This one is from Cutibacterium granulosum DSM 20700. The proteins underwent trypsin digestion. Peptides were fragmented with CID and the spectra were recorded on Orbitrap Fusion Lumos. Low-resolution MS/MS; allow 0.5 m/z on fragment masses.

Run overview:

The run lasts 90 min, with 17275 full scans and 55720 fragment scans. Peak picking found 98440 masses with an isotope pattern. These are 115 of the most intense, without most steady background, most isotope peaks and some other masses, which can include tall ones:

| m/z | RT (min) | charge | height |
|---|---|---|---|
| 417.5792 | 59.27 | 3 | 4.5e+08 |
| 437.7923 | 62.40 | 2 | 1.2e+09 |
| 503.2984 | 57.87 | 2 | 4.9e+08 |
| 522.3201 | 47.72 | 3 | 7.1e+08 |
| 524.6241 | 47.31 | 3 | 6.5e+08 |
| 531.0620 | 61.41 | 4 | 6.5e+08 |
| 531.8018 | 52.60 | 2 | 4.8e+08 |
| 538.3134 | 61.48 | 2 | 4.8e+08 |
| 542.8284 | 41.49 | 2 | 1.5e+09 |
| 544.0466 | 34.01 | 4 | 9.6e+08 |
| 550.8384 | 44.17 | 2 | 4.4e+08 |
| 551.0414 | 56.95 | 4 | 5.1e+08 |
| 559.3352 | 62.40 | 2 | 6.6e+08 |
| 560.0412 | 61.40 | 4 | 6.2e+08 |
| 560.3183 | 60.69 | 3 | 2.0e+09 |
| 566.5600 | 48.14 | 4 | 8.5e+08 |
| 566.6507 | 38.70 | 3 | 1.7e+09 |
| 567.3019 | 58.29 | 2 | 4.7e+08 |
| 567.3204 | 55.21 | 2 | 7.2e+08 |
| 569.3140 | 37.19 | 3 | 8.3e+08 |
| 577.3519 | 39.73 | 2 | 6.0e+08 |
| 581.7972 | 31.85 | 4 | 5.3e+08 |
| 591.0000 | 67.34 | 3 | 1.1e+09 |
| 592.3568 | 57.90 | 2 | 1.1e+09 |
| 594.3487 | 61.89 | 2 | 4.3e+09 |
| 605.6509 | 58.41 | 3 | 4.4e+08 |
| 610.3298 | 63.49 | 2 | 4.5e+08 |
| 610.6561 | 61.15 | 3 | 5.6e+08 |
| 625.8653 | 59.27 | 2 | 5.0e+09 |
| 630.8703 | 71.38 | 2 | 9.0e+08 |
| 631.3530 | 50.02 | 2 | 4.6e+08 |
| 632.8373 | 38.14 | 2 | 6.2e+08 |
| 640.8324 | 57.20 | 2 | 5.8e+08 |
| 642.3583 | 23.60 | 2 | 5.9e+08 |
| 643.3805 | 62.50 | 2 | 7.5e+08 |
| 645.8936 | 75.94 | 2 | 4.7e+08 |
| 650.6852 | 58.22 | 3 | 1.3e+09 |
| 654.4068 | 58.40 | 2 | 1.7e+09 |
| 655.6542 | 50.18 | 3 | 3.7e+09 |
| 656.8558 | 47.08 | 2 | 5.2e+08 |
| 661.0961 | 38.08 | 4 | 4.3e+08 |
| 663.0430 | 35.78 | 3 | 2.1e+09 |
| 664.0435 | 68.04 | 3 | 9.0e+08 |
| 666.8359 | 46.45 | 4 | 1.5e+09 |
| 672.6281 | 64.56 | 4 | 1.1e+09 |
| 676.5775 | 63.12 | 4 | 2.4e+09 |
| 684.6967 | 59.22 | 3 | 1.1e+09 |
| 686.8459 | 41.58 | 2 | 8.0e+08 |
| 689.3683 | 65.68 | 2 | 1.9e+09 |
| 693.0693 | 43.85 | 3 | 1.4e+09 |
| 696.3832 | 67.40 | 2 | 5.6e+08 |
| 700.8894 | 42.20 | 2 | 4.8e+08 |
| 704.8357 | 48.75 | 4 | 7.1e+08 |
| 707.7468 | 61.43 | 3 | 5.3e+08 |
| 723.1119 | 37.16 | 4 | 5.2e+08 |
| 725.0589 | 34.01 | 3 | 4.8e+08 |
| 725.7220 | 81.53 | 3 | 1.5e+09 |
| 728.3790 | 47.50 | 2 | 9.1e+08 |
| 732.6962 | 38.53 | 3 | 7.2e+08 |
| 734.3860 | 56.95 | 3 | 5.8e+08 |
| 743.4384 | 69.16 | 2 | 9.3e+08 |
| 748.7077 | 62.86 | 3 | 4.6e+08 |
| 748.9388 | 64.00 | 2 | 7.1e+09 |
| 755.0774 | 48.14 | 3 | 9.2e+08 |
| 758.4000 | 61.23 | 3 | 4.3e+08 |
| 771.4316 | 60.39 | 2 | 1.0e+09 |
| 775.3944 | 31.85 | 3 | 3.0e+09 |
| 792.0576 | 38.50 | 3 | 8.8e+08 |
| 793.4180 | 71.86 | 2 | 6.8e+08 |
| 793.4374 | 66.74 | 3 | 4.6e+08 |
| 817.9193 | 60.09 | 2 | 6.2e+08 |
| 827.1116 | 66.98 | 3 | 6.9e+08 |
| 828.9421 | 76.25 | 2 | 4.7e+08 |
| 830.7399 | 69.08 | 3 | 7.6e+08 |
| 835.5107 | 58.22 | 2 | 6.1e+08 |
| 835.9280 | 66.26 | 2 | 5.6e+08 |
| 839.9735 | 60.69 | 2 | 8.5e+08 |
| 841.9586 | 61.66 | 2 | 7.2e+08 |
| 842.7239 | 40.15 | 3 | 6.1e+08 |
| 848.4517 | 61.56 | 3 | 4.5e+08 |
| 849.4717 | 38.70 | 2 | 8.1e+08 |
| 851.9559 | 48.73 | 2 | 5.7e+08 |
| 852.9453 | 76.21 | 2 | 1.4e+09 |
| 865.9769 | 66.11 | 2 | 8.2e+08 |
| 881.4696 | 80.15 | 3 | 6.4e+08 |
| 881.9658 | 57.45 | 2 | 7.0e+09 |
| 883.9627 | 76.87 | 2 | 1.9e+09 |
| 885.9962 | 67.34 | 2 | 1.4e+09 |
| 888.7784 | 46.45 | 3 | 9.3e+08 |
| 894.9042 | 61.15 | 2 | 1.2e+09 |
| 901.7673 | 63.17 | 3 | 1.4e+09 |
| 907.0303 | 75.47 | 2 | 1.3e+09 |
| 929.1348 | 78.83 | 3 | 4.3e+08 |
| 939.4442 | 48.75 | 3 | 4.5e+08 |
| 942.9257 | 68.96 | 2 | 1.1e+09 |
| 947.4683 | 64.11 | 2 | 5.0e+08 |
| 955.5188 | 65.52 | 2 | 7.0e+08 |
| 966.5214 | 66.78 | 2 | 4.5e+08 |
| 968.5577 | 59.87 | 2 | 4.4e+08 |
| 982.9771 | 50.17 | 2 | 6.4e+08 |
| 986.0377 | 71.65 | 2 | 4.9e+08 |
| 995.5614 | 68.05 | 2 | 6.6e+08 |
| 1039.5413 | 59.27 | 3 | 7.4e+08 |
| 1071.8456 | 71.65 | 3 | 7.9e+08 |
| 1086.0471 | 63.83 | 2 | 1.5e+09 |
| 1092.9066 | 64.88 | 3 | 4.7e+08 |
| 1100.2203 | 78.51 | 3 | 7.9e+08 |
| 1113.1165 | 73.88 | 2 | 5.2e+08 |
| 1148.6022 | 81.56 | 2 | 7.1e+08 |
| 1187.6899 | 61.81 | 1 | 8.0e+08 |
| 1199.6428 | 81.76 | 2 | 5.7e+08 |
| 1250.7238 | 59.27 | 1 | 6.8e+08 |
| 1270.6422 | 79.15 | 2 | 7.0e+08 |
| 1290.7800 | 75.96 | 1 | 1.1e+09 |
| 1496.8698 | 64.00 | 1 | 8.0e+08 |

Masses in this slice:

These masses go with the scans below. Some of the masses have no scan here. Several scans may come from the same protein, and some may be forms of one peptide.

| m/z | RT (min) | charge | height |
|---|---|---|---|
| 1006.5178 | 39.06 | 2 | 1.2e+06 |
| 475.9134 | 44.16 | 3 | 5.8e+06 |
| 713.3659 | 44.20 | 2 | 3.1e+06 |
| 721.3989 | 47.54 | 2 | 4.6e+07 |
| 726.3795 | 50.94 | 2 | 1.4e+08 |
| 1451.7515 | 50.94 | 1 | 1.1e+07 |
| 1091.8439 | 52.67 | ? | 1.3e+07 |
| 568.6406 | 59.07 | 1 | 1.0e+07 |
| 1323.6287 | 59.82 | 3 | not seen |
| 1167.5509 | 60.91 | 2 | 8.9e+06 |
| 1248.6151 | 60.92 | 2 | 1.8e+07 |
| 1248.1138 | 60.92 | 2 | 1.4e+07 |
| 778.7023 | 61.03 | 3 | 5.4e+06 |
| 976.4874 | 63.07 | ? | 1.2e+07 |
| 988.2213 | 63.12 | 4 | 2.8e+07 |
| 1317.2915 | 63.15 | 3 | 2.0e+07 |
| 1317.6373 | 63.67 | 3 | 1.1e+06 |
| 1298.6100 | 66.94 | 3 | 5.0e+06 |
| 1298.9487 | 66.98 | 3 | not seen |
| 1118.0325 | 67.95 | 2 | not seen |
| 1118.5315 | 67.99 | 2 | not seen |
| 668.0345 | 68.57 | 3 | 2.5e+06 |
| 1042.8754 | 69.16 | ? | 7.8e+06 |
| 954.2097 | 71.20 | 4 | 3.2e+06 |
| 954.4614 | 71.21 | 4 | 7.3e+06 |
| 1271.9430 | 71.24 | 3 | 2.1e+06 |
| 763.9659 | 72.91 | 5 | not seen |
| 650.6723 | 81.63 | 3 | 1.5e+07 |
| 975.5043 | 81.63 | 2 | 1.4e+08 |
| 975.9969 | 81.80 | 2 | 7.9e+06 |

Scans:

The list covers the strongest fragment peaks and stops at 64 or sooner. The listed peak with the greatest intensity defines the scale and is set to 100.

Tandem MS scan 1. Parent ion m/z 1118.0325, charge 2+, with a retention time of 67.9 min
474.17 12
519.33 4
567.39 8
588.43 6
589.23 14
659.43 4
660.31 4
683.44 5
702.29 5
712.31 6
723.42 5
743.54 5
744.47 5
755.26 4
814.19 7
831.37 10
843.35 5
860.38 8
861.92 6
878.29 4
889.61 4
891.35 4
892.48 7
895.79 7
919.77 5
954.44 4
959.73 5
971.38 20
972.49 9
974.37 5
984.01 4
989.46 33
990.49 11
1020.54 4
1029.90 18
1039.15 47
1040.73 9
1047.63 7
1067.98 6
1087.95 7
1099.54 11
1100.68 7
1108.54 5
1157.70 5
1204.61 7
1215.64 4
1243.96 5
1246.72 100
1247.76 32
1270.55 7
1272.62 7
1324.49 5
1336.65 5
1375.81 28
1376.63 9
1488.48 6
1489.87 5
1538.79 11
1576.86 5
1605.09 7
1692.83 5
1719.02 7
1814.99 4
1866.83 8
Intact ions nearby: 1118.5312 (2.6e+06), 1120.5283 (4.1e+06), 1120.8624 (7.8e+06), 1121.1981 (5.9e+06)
Leading candidate: SAPNFDDLEPETQMLETGIK (90%)
Fragment assignments: 843.35 b8-NH3 | 860.38 b8 | 919.77 y8 | 971.38 b9-H2O | 989.46 b9 | 990.49 b9 M+1 | 1020.54 y9 | 1039.15 y18^2 | 1215.64 b11 | 1246.72 y11 | 1247.76 y11 M+1 | 1375.81 y12 | 1376.63 y12 M+1 | 1719.02 y15

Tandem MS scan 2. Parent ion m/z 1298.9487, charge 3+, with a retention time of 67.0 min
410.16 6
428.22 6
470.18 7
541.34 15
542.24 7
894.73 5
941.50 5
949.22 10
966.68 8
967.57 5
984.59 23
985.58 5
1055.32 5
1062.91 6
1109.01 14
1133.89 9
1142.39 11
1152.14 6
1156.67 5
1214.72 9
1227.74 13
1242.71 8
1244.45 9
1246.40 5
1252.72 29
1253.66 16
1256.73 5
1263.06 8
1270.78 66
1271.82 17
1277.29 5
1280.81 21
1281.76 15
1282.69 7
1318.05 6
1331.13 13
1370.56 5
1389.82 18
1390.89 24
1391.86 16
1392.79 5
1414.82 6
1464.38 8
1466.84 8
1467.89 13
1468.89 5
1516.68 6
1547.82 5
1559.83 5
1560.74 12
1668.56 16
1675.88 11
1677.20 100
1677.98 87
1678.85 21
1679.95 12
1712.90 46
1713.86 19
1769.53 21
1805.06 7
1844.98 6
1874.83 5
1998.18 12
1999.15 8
Leading candidate: AITALAPDTMFTRPGSGGVTC[+57.0215]VDSTESTNTDM[+15.9949]AEFVK picked at isotope +1 (65%); alternatively AITALAPDTM[+15.9949]FTRPGSGGVTC[+57.0215]VDSTESTNTDMAEFVK picked at isotope +1 (15%)
These differ only in where the modification sits.
Fragment assignments, assuming the first: 428.22 y7^2 | 470.18 b5 | 541.34 b6 | 542.24 b6 M+1 | 1142.39 y32^3 | 1331.13 y25^2 | 1370.56 y12-NH3 | 1389.82 b13 | 1668.56 y31-H2O^2 or y31-NH3^2 | 1677.20 y31^2 | 1712.90 y32^2 | 1769.53 y33^2 | 1805.06 y34^2 | 1874.83 b36^2

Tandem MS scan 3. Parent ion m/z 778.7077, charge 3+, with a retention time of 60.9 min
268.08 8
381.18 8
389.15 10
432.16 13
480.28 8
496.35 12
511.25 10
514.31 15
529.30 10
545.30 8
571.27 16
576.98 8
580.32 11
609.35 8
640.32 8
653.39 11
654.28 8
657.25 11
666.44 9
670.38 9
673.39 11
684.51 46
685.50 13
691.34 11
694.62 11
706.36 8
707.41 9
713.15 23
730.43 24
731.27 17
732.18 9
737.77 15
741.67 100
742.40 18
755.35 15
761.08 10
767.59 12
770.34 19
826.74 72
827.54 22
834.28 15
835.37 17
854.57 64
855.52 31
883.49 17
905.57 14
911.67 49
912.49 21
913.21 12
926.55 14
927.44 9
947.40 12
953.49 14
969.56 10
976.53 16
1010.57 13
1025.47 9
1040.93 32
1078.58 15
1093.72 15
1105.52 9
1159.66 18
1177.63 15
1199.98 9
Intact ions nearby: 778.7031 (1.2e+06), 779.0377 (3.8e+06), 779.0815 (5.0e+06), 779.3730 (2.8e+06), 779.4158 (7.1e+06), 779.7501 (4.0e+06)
Leading candidate: MPSAVGYQPNLADEMGQLQER (90%)
Fragment assignments: 432.16 y3 | 545.30 y4 | 673.39 y5 | 706.36 b7 | 730.43 y6 | 834.28 b8 | 1105.52 y9

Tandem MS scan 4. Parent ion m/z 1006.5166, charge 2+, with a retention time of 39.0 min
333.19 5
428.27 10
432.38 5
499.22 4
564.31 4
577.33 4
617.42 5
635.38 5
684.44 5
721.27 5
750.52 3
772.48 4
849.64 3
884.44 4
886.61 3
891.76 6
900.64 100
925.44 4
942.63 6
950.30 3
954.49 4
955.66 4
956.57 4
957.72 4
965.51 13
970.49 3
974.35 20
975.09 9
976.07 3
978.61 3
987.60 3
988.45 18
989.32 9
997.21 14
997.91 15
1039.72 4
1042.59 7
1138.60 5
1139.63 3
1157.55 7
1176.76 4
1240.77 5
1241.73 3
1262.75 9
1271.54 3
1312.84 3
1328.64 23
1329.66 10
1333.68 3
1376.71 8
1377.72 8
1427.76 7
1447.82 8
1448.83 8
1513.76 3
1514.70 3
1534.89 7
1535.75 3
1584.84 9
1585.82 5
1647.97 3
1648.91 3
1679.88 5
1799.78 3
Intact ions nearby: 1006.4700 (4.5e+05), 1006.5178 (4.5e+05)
Leading candidate: no peptide assigned

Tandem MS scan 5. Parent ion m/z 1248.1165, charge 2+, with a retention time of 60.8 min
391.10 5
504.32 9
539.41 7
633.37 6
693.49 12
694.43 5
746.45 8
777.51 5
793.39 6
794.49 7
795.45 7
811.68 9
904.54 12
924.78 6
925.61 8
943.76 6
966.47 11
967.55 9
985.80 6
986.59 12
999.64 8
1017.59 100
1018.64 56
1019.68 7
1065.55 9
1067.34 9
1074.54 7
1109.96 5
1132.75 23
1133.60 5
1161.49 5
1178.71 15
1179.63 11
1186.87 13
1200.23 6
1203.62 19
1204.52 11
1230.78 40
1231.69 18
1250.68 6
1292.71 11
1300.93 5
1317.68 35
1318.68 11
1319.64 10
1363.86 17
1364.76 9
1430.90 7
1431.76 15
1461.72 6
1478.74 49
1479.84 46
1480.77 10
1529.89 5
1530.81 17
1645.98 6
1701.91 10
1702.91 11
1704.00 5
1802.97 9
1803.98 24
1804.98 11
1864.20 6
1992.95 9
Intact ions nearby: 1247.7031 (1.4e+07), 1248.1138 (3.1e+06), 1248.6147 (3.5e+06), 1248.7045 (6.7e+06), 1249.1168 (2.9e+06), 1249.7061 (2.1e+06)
Leading candidate: GHVWNVTGDVLNADPSSLEISER (99%)
Fragment assignments: 504.32 y4 | 633.37 y5 | 693.49 b6 | 694.43 b6 M+1 | 746.45 y6 | 777.51 b7-NH3 | 794.49 b7 | 966.47 b9 | 999.64 y9-H2O or y19-H2O^2 | 1017.59 y9 | 1018.64 y9 M+1 | 1065.55 b10 | 1132.75 y10 | 1133.60 y10 M+1 | 1178.71 b11 | 1179.63 b11 M+1 | 1203.62 y11 | 1204.52 y11 M+1 | 1292.71 b12 | 1317.68 y12 | 1318.68 y12 M+1 | 1363.86 b13 | 1364.76 b13 M+1 | 1430.90 y13 | 1461.72 b14-NH3 | 1478.74 b14 | 1479.84 b14 M+1 | 1529.89 y14 | 1701.91 y16 | 1702.91 y16 M+1 | 1802.97 y17

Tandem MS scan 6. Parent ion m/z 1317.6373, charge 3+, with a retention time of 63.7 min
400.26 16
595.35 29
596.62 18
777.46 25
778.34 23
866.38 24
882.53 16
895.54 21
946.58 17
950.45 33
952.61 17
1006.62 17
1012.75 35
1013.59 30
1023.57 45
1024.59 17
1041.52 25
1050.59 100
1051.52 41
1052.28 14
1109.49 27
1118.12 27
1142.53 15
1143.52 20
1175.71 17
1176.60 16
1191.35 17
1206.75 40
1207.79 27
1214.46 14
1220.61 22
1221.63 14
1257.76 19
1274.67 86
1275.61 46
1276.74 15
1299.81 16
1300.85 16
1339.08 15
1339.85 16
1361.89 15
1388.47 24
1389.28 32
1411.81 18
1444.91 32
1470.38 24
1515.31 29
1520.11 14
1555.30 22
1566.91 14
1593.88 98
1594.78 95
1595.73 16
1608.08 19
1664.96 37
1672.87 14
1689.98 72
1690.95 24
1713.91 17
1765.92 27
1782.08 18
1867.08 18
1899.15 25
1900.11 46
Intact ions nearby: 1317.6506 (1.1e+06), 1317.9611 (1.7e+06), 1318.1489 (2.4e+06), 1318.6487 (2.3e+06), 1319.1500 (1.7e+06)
Leading candidate: GHSITSMQAVYVPADDYTDPAPATTFAHLDATTELSR picked at isotope +1 (60%)
Fragment assignments: 777.46 y7 | 866.38 y16^2 | 895.54 b9-H2O | 950.45 y18^2 | 1012.75 b10 | 1142.53 y10 | 1175.71 b11 | 1257.76 b12-NH3 | 1274.67 b12 | 1275.61 b12 M+1 | 1339.08 y25^2 | 1388.47 y26^2 | 1672.87 b16 | 1713.91 y16-NH3 | 1899.15 y18

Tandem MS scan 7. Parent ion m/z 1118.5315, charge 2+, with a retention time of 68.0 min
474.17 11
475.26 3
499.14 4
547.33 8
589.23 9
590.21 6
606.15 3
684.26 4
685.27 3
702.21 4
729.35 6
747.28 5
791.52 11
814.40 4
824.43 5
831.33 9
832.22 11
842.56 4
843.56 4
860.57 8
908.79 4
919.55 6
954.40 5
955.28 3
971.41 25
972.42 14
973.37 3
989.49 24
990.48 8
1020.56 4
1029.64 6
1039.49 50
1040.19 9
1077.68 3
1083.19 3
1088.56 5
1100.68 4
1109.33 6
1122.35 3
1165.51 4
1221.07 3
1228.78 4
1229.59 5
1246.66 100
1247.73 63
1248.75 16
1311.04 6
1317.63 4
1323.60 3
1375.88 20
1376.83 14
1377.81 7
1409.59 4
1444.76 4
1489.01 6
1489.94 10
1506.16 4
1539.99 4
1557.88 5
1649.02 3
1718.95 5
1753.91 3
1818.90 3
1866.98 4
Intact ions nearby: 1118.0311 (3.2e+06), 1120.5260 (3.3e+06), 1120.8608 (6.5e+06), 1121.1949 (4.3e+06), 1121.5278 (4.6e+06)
Leading candidate: SAPNFDDLEPETQMLETGIK picked at isotope +1 (99%)
Fragment assignments: 547.33 y5 | 729.35 b7-H2O | 747.28 b7 | 791.52 y7 | 842.56 b8-H2O | 860.57 b8 | 919.55 y8 | 971.41 b9-H2O | 989.49 b9 | 990.48 b9 M+1 | 1020.56 y9 | 1039.49 y18^2 | 1228.78 y11-H2O | 1229.59 y11-NH3 | 1246.66 y11 | 1247.73 y11 M+1 | 1375.88 y12 | 1376.83 y12 M+1 | 1444.76 b13 | 1718.95 y15

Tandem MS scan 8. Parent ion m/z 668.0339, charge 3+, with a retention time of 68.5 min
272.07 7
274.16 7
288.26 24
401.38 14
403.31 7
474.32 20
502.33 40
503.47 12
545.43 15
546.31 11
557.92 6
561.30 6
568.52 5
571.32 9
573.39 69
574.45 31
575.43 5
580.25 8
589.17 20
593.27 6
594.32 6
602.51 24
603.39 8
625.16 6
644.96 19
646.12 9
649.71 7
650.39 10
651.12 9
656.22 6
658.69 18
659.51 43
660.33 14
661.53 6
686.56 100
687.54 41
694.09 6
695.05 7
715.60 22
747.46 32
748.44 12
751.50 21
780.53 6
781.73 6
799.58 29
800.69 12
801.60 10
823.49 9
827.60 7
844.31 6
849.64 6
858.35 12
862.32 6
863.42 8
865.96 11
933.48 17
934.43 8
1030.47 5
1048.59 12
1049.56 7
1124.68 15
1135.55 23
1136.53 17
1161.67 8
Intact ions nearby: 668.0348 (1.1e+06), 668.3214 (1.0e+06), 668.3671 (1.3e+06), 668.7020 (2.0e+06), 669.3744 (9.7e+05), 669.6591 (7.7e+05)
Leading candidate: LC[+57.0215]GLC[+57.0215]EDKNLLIATLLR (99%)
Fragment assignments: 274.16 b2 | 288.26 y2 | 401.38 y3 | 502.33 y4 | 503.47 y4 M+1 | 573.39 y5 | 574.45 y5 M+1 | 593.27 b10-H2O^2 | 602.51 b10^2 | 686.56 y6 | 687.54 y6 M+1 | 715.60 b12^2 | 799.58 y7 | 800.69 y7 M+1 | 827.60 y14-H2O^2 | 858.35 b15^2

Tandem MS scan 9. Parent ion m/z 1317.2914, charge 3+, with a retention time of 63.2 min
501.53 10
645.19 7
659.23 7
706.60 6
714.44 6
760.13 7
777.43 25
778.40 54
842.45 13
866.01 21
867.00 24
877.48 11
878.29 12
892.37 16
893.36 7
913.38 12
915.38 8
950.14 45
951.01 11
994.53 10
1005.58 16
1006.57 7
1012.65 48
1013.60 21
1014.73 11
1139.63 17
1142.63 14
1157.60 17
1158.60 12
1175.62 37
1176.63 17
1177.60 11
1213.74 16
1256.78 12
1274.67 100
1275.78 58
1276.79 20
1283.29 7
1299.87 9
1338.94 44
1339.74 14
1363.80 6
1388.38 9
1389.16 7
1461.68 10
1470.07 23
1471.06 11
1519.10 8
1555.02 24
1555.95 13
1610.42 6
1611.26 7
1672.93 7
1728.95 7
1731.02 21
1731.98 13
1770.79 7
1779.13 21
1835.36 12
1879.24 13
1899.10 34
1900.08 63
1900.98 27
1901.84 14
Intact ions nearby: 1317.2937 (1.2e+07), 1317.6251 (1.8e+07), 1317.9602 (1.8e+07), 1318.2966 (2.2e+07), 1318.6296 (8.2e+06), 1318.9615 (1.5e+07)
Leading candidate: GHSITSMQAVYVPADDYTDPAPATTFAHLDATTELSR (99%)
Fragment assignments: 706.60 y6 | 714.44 b7 | 760.13 y21^3 | 777.43 y7 | 842.45 b8 | 866.01 y16^2 | 892.37 y8 | 893.36 y8 M+1 | 913.38 b9 | 950.14 y18^2 | 994.53 b10-H2O | 1005.58 y9 | 1006.57 y9 M+1 | 1012.65 b10 | 1013.60 b10 M+1 | 1139.63 y21^2 | 1142.63 y10 | 1157.60 b11-H2O | 1175.62 b11 | 1176.63 b11 M+1 | 1213.74 y11 | 1256.78 b12-H2O | 1274.67 b12 | 1275.78 b12 M+1 | 1338.94 y25^2 | 1388.38 y26^2 | 1461.68 y13 | 1470.07 y27^2 | 1519.10 y28^2 | 1555.02 y29^2 | 1672.93 b16 | 1731.02 y16 | 1731.98 y16 M+1 | 1835.36 y34^2 | 1899.10 y18

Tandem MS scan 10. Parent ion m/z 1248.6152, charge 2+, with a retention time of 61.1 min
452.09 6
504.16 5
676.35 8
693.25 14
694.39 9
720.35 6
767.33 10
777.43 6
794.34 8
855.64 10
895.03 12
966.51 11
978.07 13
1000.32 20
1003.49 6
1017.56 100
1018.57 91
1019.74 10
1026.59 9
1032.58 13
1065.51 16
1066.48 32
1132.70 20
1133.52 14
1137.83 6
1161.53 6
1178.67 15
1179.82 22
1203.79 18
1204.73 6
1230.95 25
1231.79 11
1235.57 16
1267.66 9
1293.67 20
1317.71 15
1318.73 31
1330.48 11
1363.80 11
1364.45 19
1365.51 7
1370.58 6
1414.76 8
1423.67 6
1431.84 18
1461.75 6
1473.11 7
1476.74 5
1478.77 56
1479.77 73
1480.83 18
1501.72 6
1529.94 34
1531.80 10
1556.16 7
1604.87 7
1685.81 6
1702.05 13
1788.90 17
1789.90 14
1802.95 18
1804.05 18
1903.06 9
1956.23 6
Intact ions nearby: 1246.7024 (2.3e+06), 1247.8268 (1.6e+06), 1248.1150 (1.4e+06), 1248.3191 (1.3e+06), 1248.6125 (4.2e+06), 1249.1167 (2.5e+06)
Leading candidate: GHVWNVTGDVLNADPSSLEISER picked at isotope +1 (65%); alternatively GHVWNVTGDVLN[+0.9840]ADPSSLEISER (25%)
A deamidated peptide is hard to tell from a heavier isotope of the unmodified one.
Fragment assignments, assuming the first: 676.35 b6-NH3 | 777.43 b7-NH3 | 794.34 b7 | 966.51 b9 | 1017.56 y9 | 1065.51 b10 | 1132.70 y10 | 1133.52 y10 M+1 | 1178.67 b11 | 1203.79 y11 | 1204.73 y11 M+1 | 1317.71 y12 | 1363.80 b13 | 1461.75 b14-NH3 | 1478.77 b14 | 1529.94 y14 | 1702.05 y16 | 1802.95 y17 | 1804.05 y17 M+1

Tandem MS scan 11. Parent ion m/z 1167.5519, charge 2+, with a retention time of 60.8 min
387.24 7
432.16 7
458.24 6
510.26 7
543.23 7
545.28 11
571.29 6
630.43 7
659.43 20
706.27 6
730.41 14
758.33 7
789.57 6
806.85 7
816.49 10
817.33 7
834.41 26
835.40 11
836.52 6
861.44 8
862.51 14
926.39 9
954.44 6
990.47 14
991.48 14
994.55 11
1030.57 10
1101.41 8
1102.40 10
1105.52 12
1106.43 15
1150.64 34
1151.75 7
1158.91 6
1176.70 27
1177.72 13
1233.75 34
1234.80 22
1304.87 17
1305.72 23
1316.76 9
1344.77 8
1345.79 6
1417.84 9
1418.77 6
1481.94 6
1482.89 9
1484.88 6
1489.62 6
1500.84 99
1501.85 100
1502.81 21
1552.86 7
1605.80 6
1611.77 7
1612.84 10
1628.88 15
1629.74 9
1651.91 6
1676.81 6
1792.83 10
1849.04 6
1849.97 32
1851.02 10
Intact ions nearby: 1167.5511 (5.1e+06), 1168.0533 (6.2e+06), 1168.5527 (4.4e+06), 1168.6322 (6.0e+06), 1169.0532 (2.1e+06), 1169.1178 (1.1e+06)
The same neutral mass as scan 3, at another charge and at about the same time. The peaks in common include that scan's b7, b8, y3, y4, y6 and y9.
Leading candidate: MPSAVGYQPNLADEMGQLQER (99%)
Fragment assignments: 387.24 b4 | 432.16 y3 | 458.24 a5 | 543.23 b6 | 545.28 y4 | 706.27 b7 | 730.41 y6 | 816.49 b8-H2O | 834.41 b8 | 835.40 b8 M+1 | 861.44 y7 | 990.47 y8 | 1105.52 y9 | 1176.70 y10 | 1177.72 y10 M+1 | 1344.77 b13 | 1345.79 b13 M+1 | 1500.84 y13 | 1501.85 y13 M+1 | 1611.77 y14-NH3 | 1628.88 y14 | 1629.74 y14 M+1

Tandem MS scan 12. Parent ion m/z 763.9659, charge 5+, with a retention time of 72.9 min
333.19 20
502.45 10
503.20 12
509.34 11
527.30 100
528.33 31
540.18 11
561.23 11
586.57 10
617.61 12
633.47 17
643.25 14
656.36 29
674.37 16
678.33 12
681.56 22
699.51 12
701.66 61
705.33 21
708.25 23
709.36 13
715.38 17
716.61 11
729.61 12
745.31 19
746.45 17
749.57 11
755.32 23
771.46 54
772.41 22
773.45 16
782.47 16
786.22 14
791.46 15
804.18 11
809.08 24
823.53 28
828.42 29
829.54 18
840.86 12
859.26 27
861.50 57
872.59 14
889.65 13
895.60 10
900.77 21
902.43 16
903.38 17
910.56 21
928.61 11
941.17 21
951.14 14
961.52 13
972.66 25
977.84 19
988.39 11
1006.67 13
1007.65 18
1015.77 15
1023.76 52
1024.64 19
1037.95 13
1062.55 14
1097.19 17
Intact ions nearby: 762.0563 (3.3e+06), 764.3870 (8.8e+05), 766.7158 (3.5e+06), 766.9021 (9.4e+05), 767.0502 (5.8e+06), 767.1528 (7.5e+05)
Leading candidate: TREGN[+0.9840]DLIHEMDEAEVLKDTALVFGQMDEPPGTR picked at isotope +1 (75%); alternatively TREGNDLIHEMDEAEVLKDTALVFGQ[+0.9840]MDEPPGTR picked at isotope +1 (15%)
Fragment assignments, assuming the first: 333.19 y3 | 509.34 y5-H2O | 527.30 y5 | 528.33 y5 M+1 | 656.36 y6 | 674.37 b6 | 771.46 y7 | 772.41 y7 M+1 | 861.50 b23^3 | 902.43 y8

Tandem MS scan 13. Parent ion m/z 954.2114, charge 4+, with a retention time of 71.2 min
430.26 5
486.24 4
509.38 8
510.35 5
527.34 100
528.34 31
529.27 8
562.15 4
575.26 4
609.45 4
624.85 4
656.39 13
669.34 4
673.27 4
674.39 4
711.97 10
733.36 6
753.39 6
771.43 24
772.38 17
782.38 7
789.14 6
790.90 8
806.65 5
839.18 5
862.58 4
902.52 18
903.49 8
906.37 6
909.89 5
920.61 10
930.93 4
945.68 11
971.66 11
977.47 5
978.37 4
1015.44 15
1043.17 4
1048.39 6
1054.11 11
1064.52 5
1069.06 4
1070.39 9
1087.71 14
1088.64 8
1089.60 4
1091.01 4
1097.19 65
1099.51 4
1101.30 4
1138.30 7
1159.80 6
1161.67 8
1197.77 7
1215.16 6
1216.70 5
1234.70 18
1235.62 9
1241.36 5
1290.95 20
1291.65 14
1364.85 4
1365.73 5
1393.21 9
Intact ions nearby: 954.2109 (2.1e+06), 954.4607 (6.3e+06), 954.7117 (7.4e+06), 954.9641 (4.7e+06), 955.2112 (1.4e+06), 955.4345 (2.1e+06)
Leading candidate: TREGNDLIHEMDEAEVLKDTALVFGQMDEPPGTR (90%)
Fragment assignments: 430.26 y4 | 509.38 y5-H2O | 527.34 y5 | 528.34 y5 M+1 | 656.39 y6 | 673.27 b6 | 753.39 y7-H2O | 771.43 y7 | 902.52 y8 | 903.49 y8 M+1 | 920.61 b16^2 | 971.66 b26^3 | 1015.44 b27^3 | 1087.71 y10 | 1088.64 y10 M+1 | 1216.70 y11-H2O | 1234.70 y11 | 1235.62 y11 M+1 | 1241.36 b22^2 | 1290.95 b23^2

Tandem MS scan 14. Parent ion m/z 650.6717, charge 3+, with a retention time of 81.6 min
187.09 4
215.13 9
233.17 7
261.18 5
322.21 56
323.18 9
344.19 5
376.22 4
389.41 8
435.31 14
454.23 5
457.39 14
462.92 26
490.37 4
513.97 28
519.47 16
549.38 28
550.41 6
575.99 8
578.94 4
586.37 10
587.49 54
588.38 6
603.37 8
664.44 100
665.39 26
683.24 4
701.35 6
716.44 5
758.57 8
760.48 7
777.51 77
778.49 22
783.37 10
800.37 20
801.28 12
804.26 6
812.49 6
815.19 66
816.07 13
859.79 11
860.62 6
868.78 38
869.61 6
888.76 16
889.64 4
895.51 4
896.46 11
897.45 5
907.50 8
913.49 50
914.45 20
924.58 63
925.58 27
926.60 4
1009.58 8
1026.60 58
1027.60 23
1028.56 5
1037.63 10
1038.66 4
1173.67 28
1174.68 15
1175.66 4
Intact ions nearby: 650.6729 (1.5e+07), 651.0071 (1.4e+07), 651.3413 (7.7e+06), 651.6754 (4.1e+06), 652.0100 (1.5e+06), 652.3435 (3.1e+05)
Leading candidate: DVENQDVLLFIDNIFR (99%)
Fragment assignments: 187.09 a2 | 215.13 b2 | 322.21 y2 | 344.19 b3 | 389.41 y6^2 | 435.31 y3 | 457.39 b8^2 | 462.92 y7^2 | 513.97 b9^2 | 519.47 y8^2 | 549.38 y4 | 550.41 y4 M+1 | 575.99 y9^2 | 586.37 b5 | 587.49 b10^2 | 664.44 y5 | 665.39 y5 M+1 | 701.35 b6 | 758.57 b13^2 | 760.48 y6-NH3 | 777.51 y6 | 778.49 y6 M+1 | 783.37 b7-NH3 | 800.37 b7 | 801.28 b7 M+1 | 804.26 y13^2 | 815.19 b14^2 | 868.78 y14^2 | 888.76 b15^2 | 895.51 b8-H2O | 896.46 b8-NH3 | 897.45 b8-NH3 M+1 | 907.50 y7-NH3 | 913.49 b8 | 914.45 b8 M+1 | 924.58 y7 | 925.58 y7 M+1 | 1009.58 b9-NH3 | 1026.60 b9 | 1027.60 b9 M+1 | 1037.63 y8 | 1038.66 y8 M+1 | 1173.67 b10 | 1174.68 b10 M+1

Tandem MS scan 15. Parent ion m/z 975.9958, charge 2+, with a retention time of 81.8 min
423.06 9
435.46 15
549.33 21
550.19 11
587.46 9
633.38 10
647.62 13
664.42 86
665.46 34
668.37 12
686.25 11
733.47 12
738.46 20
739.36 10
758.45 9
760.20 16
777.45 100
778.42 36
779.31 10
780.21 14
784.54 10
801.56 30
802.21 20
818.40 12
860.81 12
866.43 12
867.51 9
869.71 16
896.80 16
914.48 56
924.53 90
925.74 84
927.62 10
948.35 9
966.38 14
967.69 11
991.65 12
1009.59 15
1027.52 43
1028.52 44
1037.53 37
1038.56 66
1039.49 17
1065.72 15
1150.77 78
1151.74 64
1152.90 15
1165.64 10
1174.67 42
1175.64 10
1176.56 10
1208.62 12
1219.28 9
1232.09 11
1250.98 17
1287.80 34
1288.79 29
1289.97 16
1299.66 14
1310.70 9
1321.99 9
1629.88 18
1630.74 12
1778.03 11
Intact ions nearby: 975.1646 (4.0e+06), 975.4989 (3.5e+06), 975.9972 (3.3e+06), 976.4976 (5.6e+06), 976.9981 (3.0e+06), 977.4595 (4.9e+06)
Against scan 14, the neutral mass is about 0.98 Da heavier. Shared peaks include that scan's y3, y4, y5, y6, y7 and y8.
Leading candidate: DVEN[+0.9840]QDVLLFIDNIFR (50%); alternatively DVENQ[+0.9840]DVLLFIDNIFR (40%)
These differ only in where the modification sits.
Fragment assignments, assuming the first: 435.46 y3 | 549.33 y4 | 664.42 y5 | 665.46 y5 M+1 | 777.45 y6 | 778.42 y6 M+1 | 914.48 b8 | 924.53 y7 | 1009.59 b9-H2O | 1027.52 b9 | 1037.53 y8 | 1150.77 y9 | 1151.74 y9 M+1 | 1174.67 b10 | 1175.64 b10 M+1 | 1287.80 b11 | 1288.79 b11 M+1 | 1629.88 b14 | 1630.74 b14 M+1

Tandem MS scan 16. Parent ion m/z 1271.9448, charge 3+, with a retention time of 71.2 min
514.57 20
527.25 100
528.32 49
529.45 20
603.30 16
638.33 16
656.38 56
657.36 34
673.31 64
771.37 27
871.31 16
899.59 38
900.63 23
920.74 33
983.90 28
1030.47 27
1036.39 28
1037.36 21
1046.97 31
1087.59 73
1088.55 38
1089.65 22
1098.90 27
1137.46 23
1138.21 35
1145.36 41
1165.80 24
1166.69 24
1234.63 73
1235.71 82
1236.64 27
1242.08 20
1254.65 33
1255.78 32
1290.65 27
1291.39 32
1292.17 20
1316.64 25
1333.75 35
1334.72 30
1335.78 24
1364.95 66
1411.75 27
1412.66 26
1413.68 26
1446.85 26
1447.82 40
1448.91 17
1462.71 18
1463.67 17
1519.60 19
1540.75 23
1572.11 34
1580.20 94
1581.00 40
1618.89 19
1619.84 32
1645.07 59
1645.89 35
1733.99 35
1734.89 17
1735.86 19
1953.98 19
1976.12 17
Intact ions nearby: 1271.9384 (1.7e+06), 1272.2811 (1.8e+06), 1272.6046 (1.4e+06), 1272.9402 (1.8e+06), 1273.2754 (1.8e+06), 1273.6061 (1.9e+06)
Same neutral mass as scan 13, in a different charge state and at about the same time. The peaks in common include scan 13's b6, b16^2, b23^2, y5, y6, y7, y10 and y11.
Leading candidate: TREGNDLIHEMDEAEVLKDTALVFGQMDEPPGTR (99%)
Fragment assignments: 527.25 y5 | 638.33 y6-H2O | 656.38 y6 | 673.31 b6 | 771.37 y7 | 871.31 b15^2 | 899.59 b8 | 900.63 b8 M+1 | 920.74 b16^2 | 1030.47 y9 | 1036.39 b9 | 1037.36 b9 M+1 | 1087.59 y10 | 1088.55 y10 M+1 | 1098.90 b19^2 | 1165.80 b10 | 1234.63 y11 | 1290.65 b23^2 | 1333.75 y12 | 1334.72 y12 M+1 | 1411.75 b12 | 1412.66 b12 M+1 | 1446.85 y13 | 1447.82 b26-H2O^2 | 1540.75 b13 | 1580.20 b28^2 | 1618.89 y15 | 1733.99 y16 | 1734.89 y16 M+1

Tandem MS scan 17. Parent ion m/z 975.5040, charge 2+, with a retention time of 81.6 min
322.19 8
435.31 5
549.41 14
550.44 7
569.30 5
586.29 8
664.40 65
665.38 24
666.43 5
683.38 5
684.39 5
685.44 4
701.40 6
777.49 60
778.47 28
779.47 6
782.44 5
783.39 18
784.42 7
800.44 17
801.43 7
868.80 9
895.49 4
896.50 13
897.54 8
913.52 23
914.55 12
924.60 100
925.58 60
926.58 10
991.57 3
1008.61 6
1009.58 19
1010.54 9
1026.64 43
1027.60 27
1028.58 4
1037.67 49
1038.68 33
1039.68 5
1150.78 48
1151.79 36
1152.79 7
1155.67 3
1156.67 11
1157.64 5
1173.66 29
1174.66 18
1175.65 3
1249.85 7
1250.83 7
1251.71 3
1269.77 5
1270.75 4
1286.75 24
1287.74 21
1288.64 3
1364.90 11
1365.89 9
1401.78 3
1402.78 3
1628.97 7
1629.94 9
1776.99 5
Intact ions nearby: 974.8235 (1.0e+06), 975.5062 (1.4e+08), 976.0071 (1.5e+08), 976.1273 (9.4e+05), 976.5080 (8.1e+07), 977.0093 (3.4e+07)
Same neutral mass as scan 14, at another charge and at about the same time. Recurring here: scan 14's y2, y3, y4, y5, y6, y7, y8 and y14^2.
Leading candidate: DVENQDVLLFIDNIFR (99%)
Fragment assignments: 322.19 y2 | 435.31 y3 | 549.41 y4 | 550.44 y4 M+1 | 569.30 b5-NH3 | 586.29 b5 | 664.40 y5 | 665.38 y5 M+1 | 683.38 b6-H2O | 684.39 b6-NH3 | 701.40 b6 | 777.49 y6 | 778.47 y6 M+1 | 782.44 b7-H2O | 783.39 b7-NH3 | 784.42 b7-NH3 M+1 | 800.44 b7 | 801.43 b7 M+1 | 868.80 y14^2 | 895.49 b8-H2O | 896.50 b8-NH3 | 897.54 b8-NH3 M+1 | 913.52 b8 | 914.55 b8 M+1 | 924.60 y7 | 925.58 y7 M+1 | 1008.61 b9-H2O | 1009.58 b9-NH3 | 1010.54 b9-NH3 M+1 | 1026.64 b9 | 1027.60 b9 M+1 | 1037.67 y8 | 1038.68 y8 M+1 | 1150.78 y9 | 1151.79 y9 M+1 | 1155.67 b10-H2O | 1156.67 b10-NH3 | 1157.64 b10-NH3 M+1 | 1173.66 b10 | 1174.66 b10 M+1 | 1249.85 y10 | 1250.83 y10 M+1 | 1269.77 b11-NH3 | 1270.75 b11-NH3 M+1 | 1286.75 b11 | 1287.74 b11 M+1 | 1364.90 y11 | 1365.89 y11 M+1 | 1401.78 b12 | 1402.78 b12 M+1 | 1628.97 b14 | 1629.94 b14 M+1

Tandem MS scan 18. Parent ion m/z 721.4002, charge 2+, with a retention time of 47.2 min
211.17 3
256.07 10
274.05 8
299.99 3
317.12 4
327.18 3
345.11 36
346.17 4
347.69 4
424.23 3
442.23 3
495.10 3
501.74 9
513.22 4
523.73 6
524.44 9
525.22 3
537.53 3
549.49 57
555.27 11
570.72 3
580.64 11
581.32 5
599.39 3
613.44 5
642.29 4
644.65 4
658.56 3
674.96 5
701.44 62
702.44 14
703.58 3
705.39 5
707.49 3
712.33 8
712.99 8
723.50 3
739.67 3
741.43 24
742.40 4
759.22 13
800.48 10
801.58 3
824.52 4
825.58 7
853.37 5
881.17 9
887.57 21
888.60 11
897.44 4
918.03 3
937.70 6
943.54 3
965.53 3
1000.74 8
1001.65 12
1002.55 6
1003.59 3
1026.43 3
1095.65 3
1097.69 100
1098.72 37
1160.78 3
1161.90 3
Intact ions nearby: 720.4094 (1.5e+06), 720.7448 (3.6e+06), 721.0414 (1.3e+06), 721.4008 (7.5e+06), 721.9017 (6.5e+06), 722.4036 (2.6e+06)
Leading candidate: DTGAPISVPVGTVTK (99%)
Fragment assignments: 256.07 b3-H2O | 274.05 b3 | 317.12 a4 | 327.18 b4-H2O | 345.11 b4 | 424.23 b5-H2O | 442.23 b5 | 549.49 y11^2 | 555.27 b6 | 613.44 y13^2 | 642.29 b7 | 701.44 y7 | 702.44 y7 M+1 | 712.33 precursor-H2O^2 | 723.50 b8-H2O | 741.43 b8 | 742.40 b8 M+1 | 800.48 y8 | 801.58 y8 M+1 | 887.57 y9 | 888.60 y9 M+1 | 1000.74 y10 | 1095.65 b12 | 1097.69 y11 | 1098.72 y11 M+1

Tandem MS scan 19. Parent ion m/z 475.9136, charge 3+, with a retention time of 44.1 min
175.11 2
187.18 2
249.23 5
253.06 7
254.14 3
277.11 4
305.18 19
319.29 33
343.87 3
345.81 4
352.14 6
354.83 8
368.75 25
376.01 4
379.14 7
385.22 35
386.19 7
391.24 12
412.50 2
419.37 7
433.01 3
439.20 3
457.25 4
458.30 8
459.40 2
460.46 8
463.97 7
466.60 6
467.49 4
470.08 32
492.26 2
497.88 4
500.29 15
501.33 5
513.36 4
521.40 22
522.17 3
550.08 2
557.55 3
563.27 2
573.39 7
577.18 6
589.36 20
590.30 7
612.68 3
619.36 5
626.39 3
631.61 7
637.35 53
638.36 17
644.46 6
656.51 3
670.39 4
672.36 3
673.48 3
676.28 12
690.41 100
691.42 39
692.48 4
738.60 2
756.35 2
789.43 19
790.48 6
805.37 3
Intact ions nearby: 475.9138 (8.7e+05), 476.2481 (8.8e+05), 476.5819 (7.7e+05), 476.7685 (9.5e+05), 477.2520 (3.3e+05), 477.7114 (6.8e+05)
Leading candidate: RLDDHVTDWLR (99%)
Fragment assignments: 175.11 y1 | 319.29 b5^2 | 345.81 y5^2 | 368.75 b6^2 | 385.22 b3 | 386.19 b3 M+1 | 457.25 y3-NH3 | 470.08 precursor-H2O^3 | 500.29 b4 | 501.33 b4 M+1 | 521.40 y8^2 | 589.36 y4 | 590.30 y4 M+1 | 619.36 b5-H2O | 637.35 b5 | 638.36 b5 M+1 | 690.41 y5 | 691.42 y5 M+1 | 789.43 y6 | 790.48 y6 M+1

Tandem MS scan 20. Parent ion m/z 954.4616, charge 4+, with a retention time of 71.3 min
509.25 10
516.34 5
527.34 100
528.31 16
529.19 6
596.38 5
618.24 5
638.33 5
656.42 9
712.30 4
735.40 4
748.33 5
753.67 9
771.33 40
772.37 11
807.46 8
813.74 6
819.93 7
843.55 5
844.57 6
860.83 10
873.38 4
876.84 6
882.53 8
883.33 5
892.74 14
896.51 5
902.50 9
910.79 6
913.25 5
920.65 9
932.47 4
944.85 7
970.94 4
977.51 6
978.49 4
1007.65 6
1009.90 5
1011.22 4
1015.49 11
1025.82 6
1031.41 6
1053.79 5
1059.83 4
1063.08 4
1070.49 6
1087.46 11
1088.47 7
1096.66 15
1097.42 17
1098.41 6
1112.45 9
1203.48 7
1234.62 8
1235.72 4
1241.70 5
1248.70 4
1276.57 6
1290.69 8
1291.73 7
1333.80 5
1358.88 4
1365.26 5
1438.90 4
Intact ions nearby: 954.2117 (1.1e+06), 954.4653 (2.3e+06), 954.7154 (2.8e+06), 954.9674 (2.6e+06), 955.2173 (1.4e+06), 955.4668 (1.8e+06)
Leading candidate: TREGNDLIHEMDEAEVLKDTALVFGQMDEPPGTR picked at isotope +1 (85%)
Fragment assignments: 509.25 y5-H2O | 527.34 y5 | 528.31 y5 M+1 | 638.33 y6-H2O | 656.42 y6 | 771.33 y7 | 772.37 y7 M+1 | 860.83 b23^3 | 882.53 b8-NH3 | 902.50 y8 | 920.65 b16^2 | 1015.49 b27^3 | 1070.49 y10-NH3 | 1087.46 y10 | 1088.47 y10 M+1 | 1096.66 b29^3 | 1234.62 y11 | 1235.72 y11 M+1 | 1290.69 b23^2 | 1333.80 y12

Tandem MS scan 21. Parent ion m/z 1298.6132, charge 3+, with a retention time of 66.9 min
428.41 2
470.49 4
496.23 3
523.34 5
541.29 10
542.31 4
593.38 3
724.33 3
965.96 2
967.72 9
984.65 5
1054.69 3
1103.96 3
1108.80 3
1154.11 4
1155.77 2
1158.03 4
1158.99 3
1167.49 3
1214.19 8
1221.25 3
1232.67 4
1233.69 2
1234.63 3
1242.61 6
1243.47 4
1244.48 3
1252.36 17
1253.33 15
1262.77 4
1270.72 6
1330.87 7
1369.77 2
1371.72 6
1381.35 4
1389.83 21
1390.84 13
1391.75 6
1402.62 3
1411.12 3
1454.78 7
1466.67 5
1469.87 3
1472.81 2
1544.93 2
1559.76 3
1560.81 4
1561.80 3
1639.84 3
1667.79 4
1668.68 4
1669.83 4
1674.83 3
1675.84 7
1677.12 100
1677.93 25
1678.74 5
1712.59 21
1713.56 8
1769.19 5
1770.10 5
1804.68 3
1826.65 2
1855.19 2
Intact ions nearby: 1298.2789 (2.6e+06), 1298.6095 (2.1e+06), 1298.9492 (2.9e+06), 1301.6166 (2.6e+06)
Leading candidate: AITALAPDTM[+15.9949]FTRPGSGGVTC[+57.0215]VDSTESTNTDMAEFVK (75%); alternatively AITALAPDTMFTRP[+15.9949]GSGGVTC[+57.0215]VDSTESTNTDMAEFVK (10%)
These differ only in where the modification sits.
Fragment assignments, assuming the first: 470.49 b5 | 523.34 b6-H2O | 541.29 b6 | 542.31 b6 M+1 | 593.38 y5 | 724.33 y6 | 967.72 y17^2 | 1054.69 y9 | 1242.61 y11 | 1243.47 y11 M+1 | 1371.72 y12 | 1454.78 y13-H2O | 1472.81 y13 | 1674.83 y15 | 1677.12 y31^2 | 1712.59 y32^2

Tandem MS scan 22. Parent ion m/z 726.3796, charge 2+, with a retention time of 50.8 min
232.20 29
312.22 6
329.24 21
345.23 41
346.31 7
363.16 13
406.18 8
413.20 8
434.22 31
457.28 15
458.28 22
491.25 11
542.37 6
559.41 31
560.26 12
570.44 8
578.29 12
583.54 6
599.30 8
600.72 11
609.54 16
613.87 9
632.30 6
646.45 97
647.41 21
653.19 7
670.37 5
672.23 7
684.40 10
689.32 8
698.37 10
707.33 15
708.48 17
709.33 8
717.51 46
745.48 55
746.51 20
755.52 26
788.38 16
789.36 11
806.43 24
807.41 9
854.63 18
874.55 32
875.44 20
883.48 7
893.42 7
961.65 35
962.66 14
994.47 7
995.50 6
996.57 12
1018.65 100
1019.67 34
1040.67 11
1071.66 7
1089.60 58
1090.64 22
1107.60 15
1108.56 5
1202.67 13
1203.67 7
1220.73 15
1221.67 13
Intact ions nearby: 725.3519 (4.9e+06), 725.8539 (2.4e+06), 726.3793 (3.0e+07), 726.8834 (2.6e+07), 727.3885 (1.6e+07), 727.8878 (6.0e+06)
Leading candidate: FSQAGSEVSTLLGR (99%)
Fragment assignments: 232.20 y2 | 345.23 y3 | 363.16 b3 | 406.18 a4 | 434.22 b4 | 458.28 y4 | 491.25 b5 | 542.37 y5-NH3 | 559.41 y5 | 578.29 b6 | 609.54 y12^2 | 646.45 y6 | 647.41 y6 M+1 | 689.32 b7-H2O | 707.33 b7 | 717.51 precursor-H2O^2 | 745.48 y7 | 746.51 y7 M+1 | 788.38 b8-H2O | 806.43 b8 | 807.41 b8 M+1 | 874.55 y8 | 893.42 b9 | 961.65 y9 | 962.66 y9 M+1 | 994.47 b10 | 1018.65 y10 | 1019.67 y10 M+1 | 1071.66 y11-H2O | 1089.60 y11 | 1090.64 y11 M+1 | 1107.60 b11 | 1108.56 b11 M+1 | 1202.67 b12-H2O | 1220.73 b12 | 1221.67 b12 M+1

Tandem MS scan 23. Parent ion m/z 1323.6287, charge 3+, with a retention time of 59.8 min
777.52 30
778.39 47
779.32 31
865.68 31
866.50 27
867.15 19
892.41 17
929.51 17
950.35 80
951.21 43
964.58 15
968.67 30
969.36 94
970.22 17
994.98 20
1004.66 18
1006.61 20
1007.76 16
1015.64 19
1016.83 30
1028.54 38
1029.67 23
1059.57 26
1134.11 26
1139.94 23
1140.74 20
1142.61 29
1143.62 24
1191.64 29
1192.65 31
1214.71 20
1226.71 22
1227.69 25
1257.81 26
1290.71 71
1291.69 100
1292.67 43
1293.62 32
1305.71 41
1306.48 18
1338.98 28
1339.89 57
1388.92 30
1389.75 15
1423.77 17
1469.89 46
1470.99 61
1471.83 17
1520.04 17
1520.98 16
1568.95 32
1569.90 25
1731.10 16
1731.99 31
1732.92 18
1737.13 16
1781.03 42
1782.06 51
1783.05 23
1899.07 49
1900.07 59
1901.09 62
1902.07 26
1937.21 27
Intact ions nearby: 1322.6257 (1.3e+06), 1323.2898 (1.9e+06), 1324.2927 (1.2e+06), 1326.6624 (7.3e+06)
Leading candidate: GHSITSM[+15.9949]QAVYVPADDYTDPAPATTFAHLDATTELSR picked at isotope +3 (90%)
Fragment assignments: 777.52 y7 | 892.41 y8 | 929.51 b9 | 950.35 y18^2 | 1028.54 b10 | 1029.67 b10 M+1 | 1139.94 y21^2 | 1142.61 y10 | 1143.62 y10 M+1 | 1191.64 b11 | 1290.71 b12 | 1338.98 y25^2 | 1469.89 y27^2 | 1731.10 y16 | 1731.99 b33^2 | 1899.07 y18 | 1900.07 y18 M+1

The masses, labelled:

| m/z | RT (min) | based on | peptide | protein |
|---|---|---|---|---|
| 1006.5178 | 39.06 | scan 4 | unknown | - |
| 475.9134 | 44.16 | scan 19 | RLDDHVTDWLR | biotin--[biotin carboxyl-carrier protein] ligase (U1EWC4) |
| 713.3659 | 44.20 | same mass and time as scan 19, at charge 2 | RLDDHVTDWLR | biotin--[biotin carboxyl-carrier protein] ligase (U1EWC4) |
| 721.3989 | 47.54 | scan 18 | DTGAPISVPVGTVTK | atpD |
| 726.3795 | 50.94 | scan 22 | FSQAGSEVSTLLGR | atpD |
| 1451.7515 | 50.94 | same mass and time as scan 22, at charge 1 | FSQAGSEVSTLLGR | atpD |
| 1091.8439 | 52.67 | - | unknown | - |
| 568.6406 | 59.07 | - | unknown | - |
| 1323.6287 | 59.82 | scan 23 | GHSITSM[+15.9949]QAVYVPADDYTDPAPATTFAHLDATTELSR picked at isotope +3 | atpD |
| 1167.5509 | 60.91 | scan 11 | MPSAVGYQPNLADEMGQLQER | atpD |
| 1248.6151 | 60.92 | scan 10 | GHVWNVTGDVLNADPSSLEISER picked at isotope +1 (uncertain) | atpD |
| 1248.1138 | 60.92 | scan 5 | GHVWNVTGDVLNADPSSLEISER | atpD |
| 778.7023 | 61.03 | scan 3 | MPSAVGYQPNLADEMGQLQER | atpD |
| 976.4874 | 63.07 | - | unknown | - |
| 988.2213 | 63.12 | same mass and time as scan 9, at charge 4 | GHSITSMQAVYVPADDYTDPAPATTFAHLDATTELSR | atpD |
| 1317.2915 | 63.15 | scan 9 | GHSITSMQAVYVPADDYTDPAPATTFAHLDATTELSR | atpD |
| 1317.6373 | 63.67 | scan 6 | GHSITSMQAVYVPADDYTDPAPATTFAHLDATTELSR picked at isotope +1 (uncertain) | atpD, if the peptide is right |
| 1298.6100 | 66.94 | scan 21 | AITALAPDTM[+15.9949]FTRPGSGGVTC[+57.0215]VDSTESTNTDMAEFVK (site uncertain) | biotin--[biotin carboxyl-carrier protein] ligase (U1EWC4) |
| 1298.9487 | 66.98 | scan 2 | AITALAPDTMFTRPGSGGVTC[+57.0215]VDSTESTNTDM[+15.9949]AEFVK picked at isotope +1 (uncertain) | biotin--[biotin carboxyl-carrier protein] ligase (U1EWC4), if the peptide is right |
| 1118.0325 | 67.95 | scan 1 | SAPNFDDLEPETQMLETGIK | atpD |
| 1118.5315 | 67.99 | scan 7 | SAPNFDDLEPETQMLETGIK picked at isotope +1 | atpD |
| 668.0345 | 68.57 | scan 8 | LC[+57.0215]GLC[+57.0215]EDKNLLIATLLR | biotin--[biotin carboxyl-carrier protein] ligase (U1EWC4) |
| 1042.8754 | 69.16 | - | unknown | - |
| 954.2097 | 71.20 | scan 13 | TREGNDLIHEMDEAEVLKDTALVFGQMDEPPGTR | atpD |
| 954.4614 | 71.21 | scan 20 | TREGNDLIHEMDEAEVLKDTALVFGQMDEPPGTR picked at isotope +1 | atpD |
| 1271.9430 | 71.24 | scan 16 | TREGNDLIHEMDEAEVLKDTALVFGQMDEPPGTR | atpD |
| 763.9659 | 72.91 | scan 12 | TREGN[+0.9840]DLIHEMDEAEVLKDTALVFGQMDEPPGTR picked at isotope +1 (uncertain) | atpD |
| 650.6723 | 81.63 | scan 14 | DVENQDVLLFIDNIFR | atpD |
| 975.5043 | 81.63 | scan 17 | DVENQDVLLFIDNIFR | atpD |
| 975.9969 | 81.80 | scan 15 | DVEN[+0.9840]QDVLLFIDNIFR (site uncertain) | atpD |

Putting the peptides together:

- Scans 1, 3, 5, 7, 9, 10, 11, 12, 13, 14, 15, 16, 17, 18, 20, 22 and 23: 8 peptides of ATP synthase subunit beta (atpD, U1F213). These scans cover residues 89-126, 132-151, 203-236, 252-302 and 308-344 of its 484 residues. Scan 6 may belong here too.
- Scans 8, 19 and 21: 3 peptides of biotin--[biotin carboxyl-carrier protein] ligase (H641_06905, U1EWC4). These scans cover residues 11-47 and 298-325 of its 395 residues. Scan 2 may belong here too.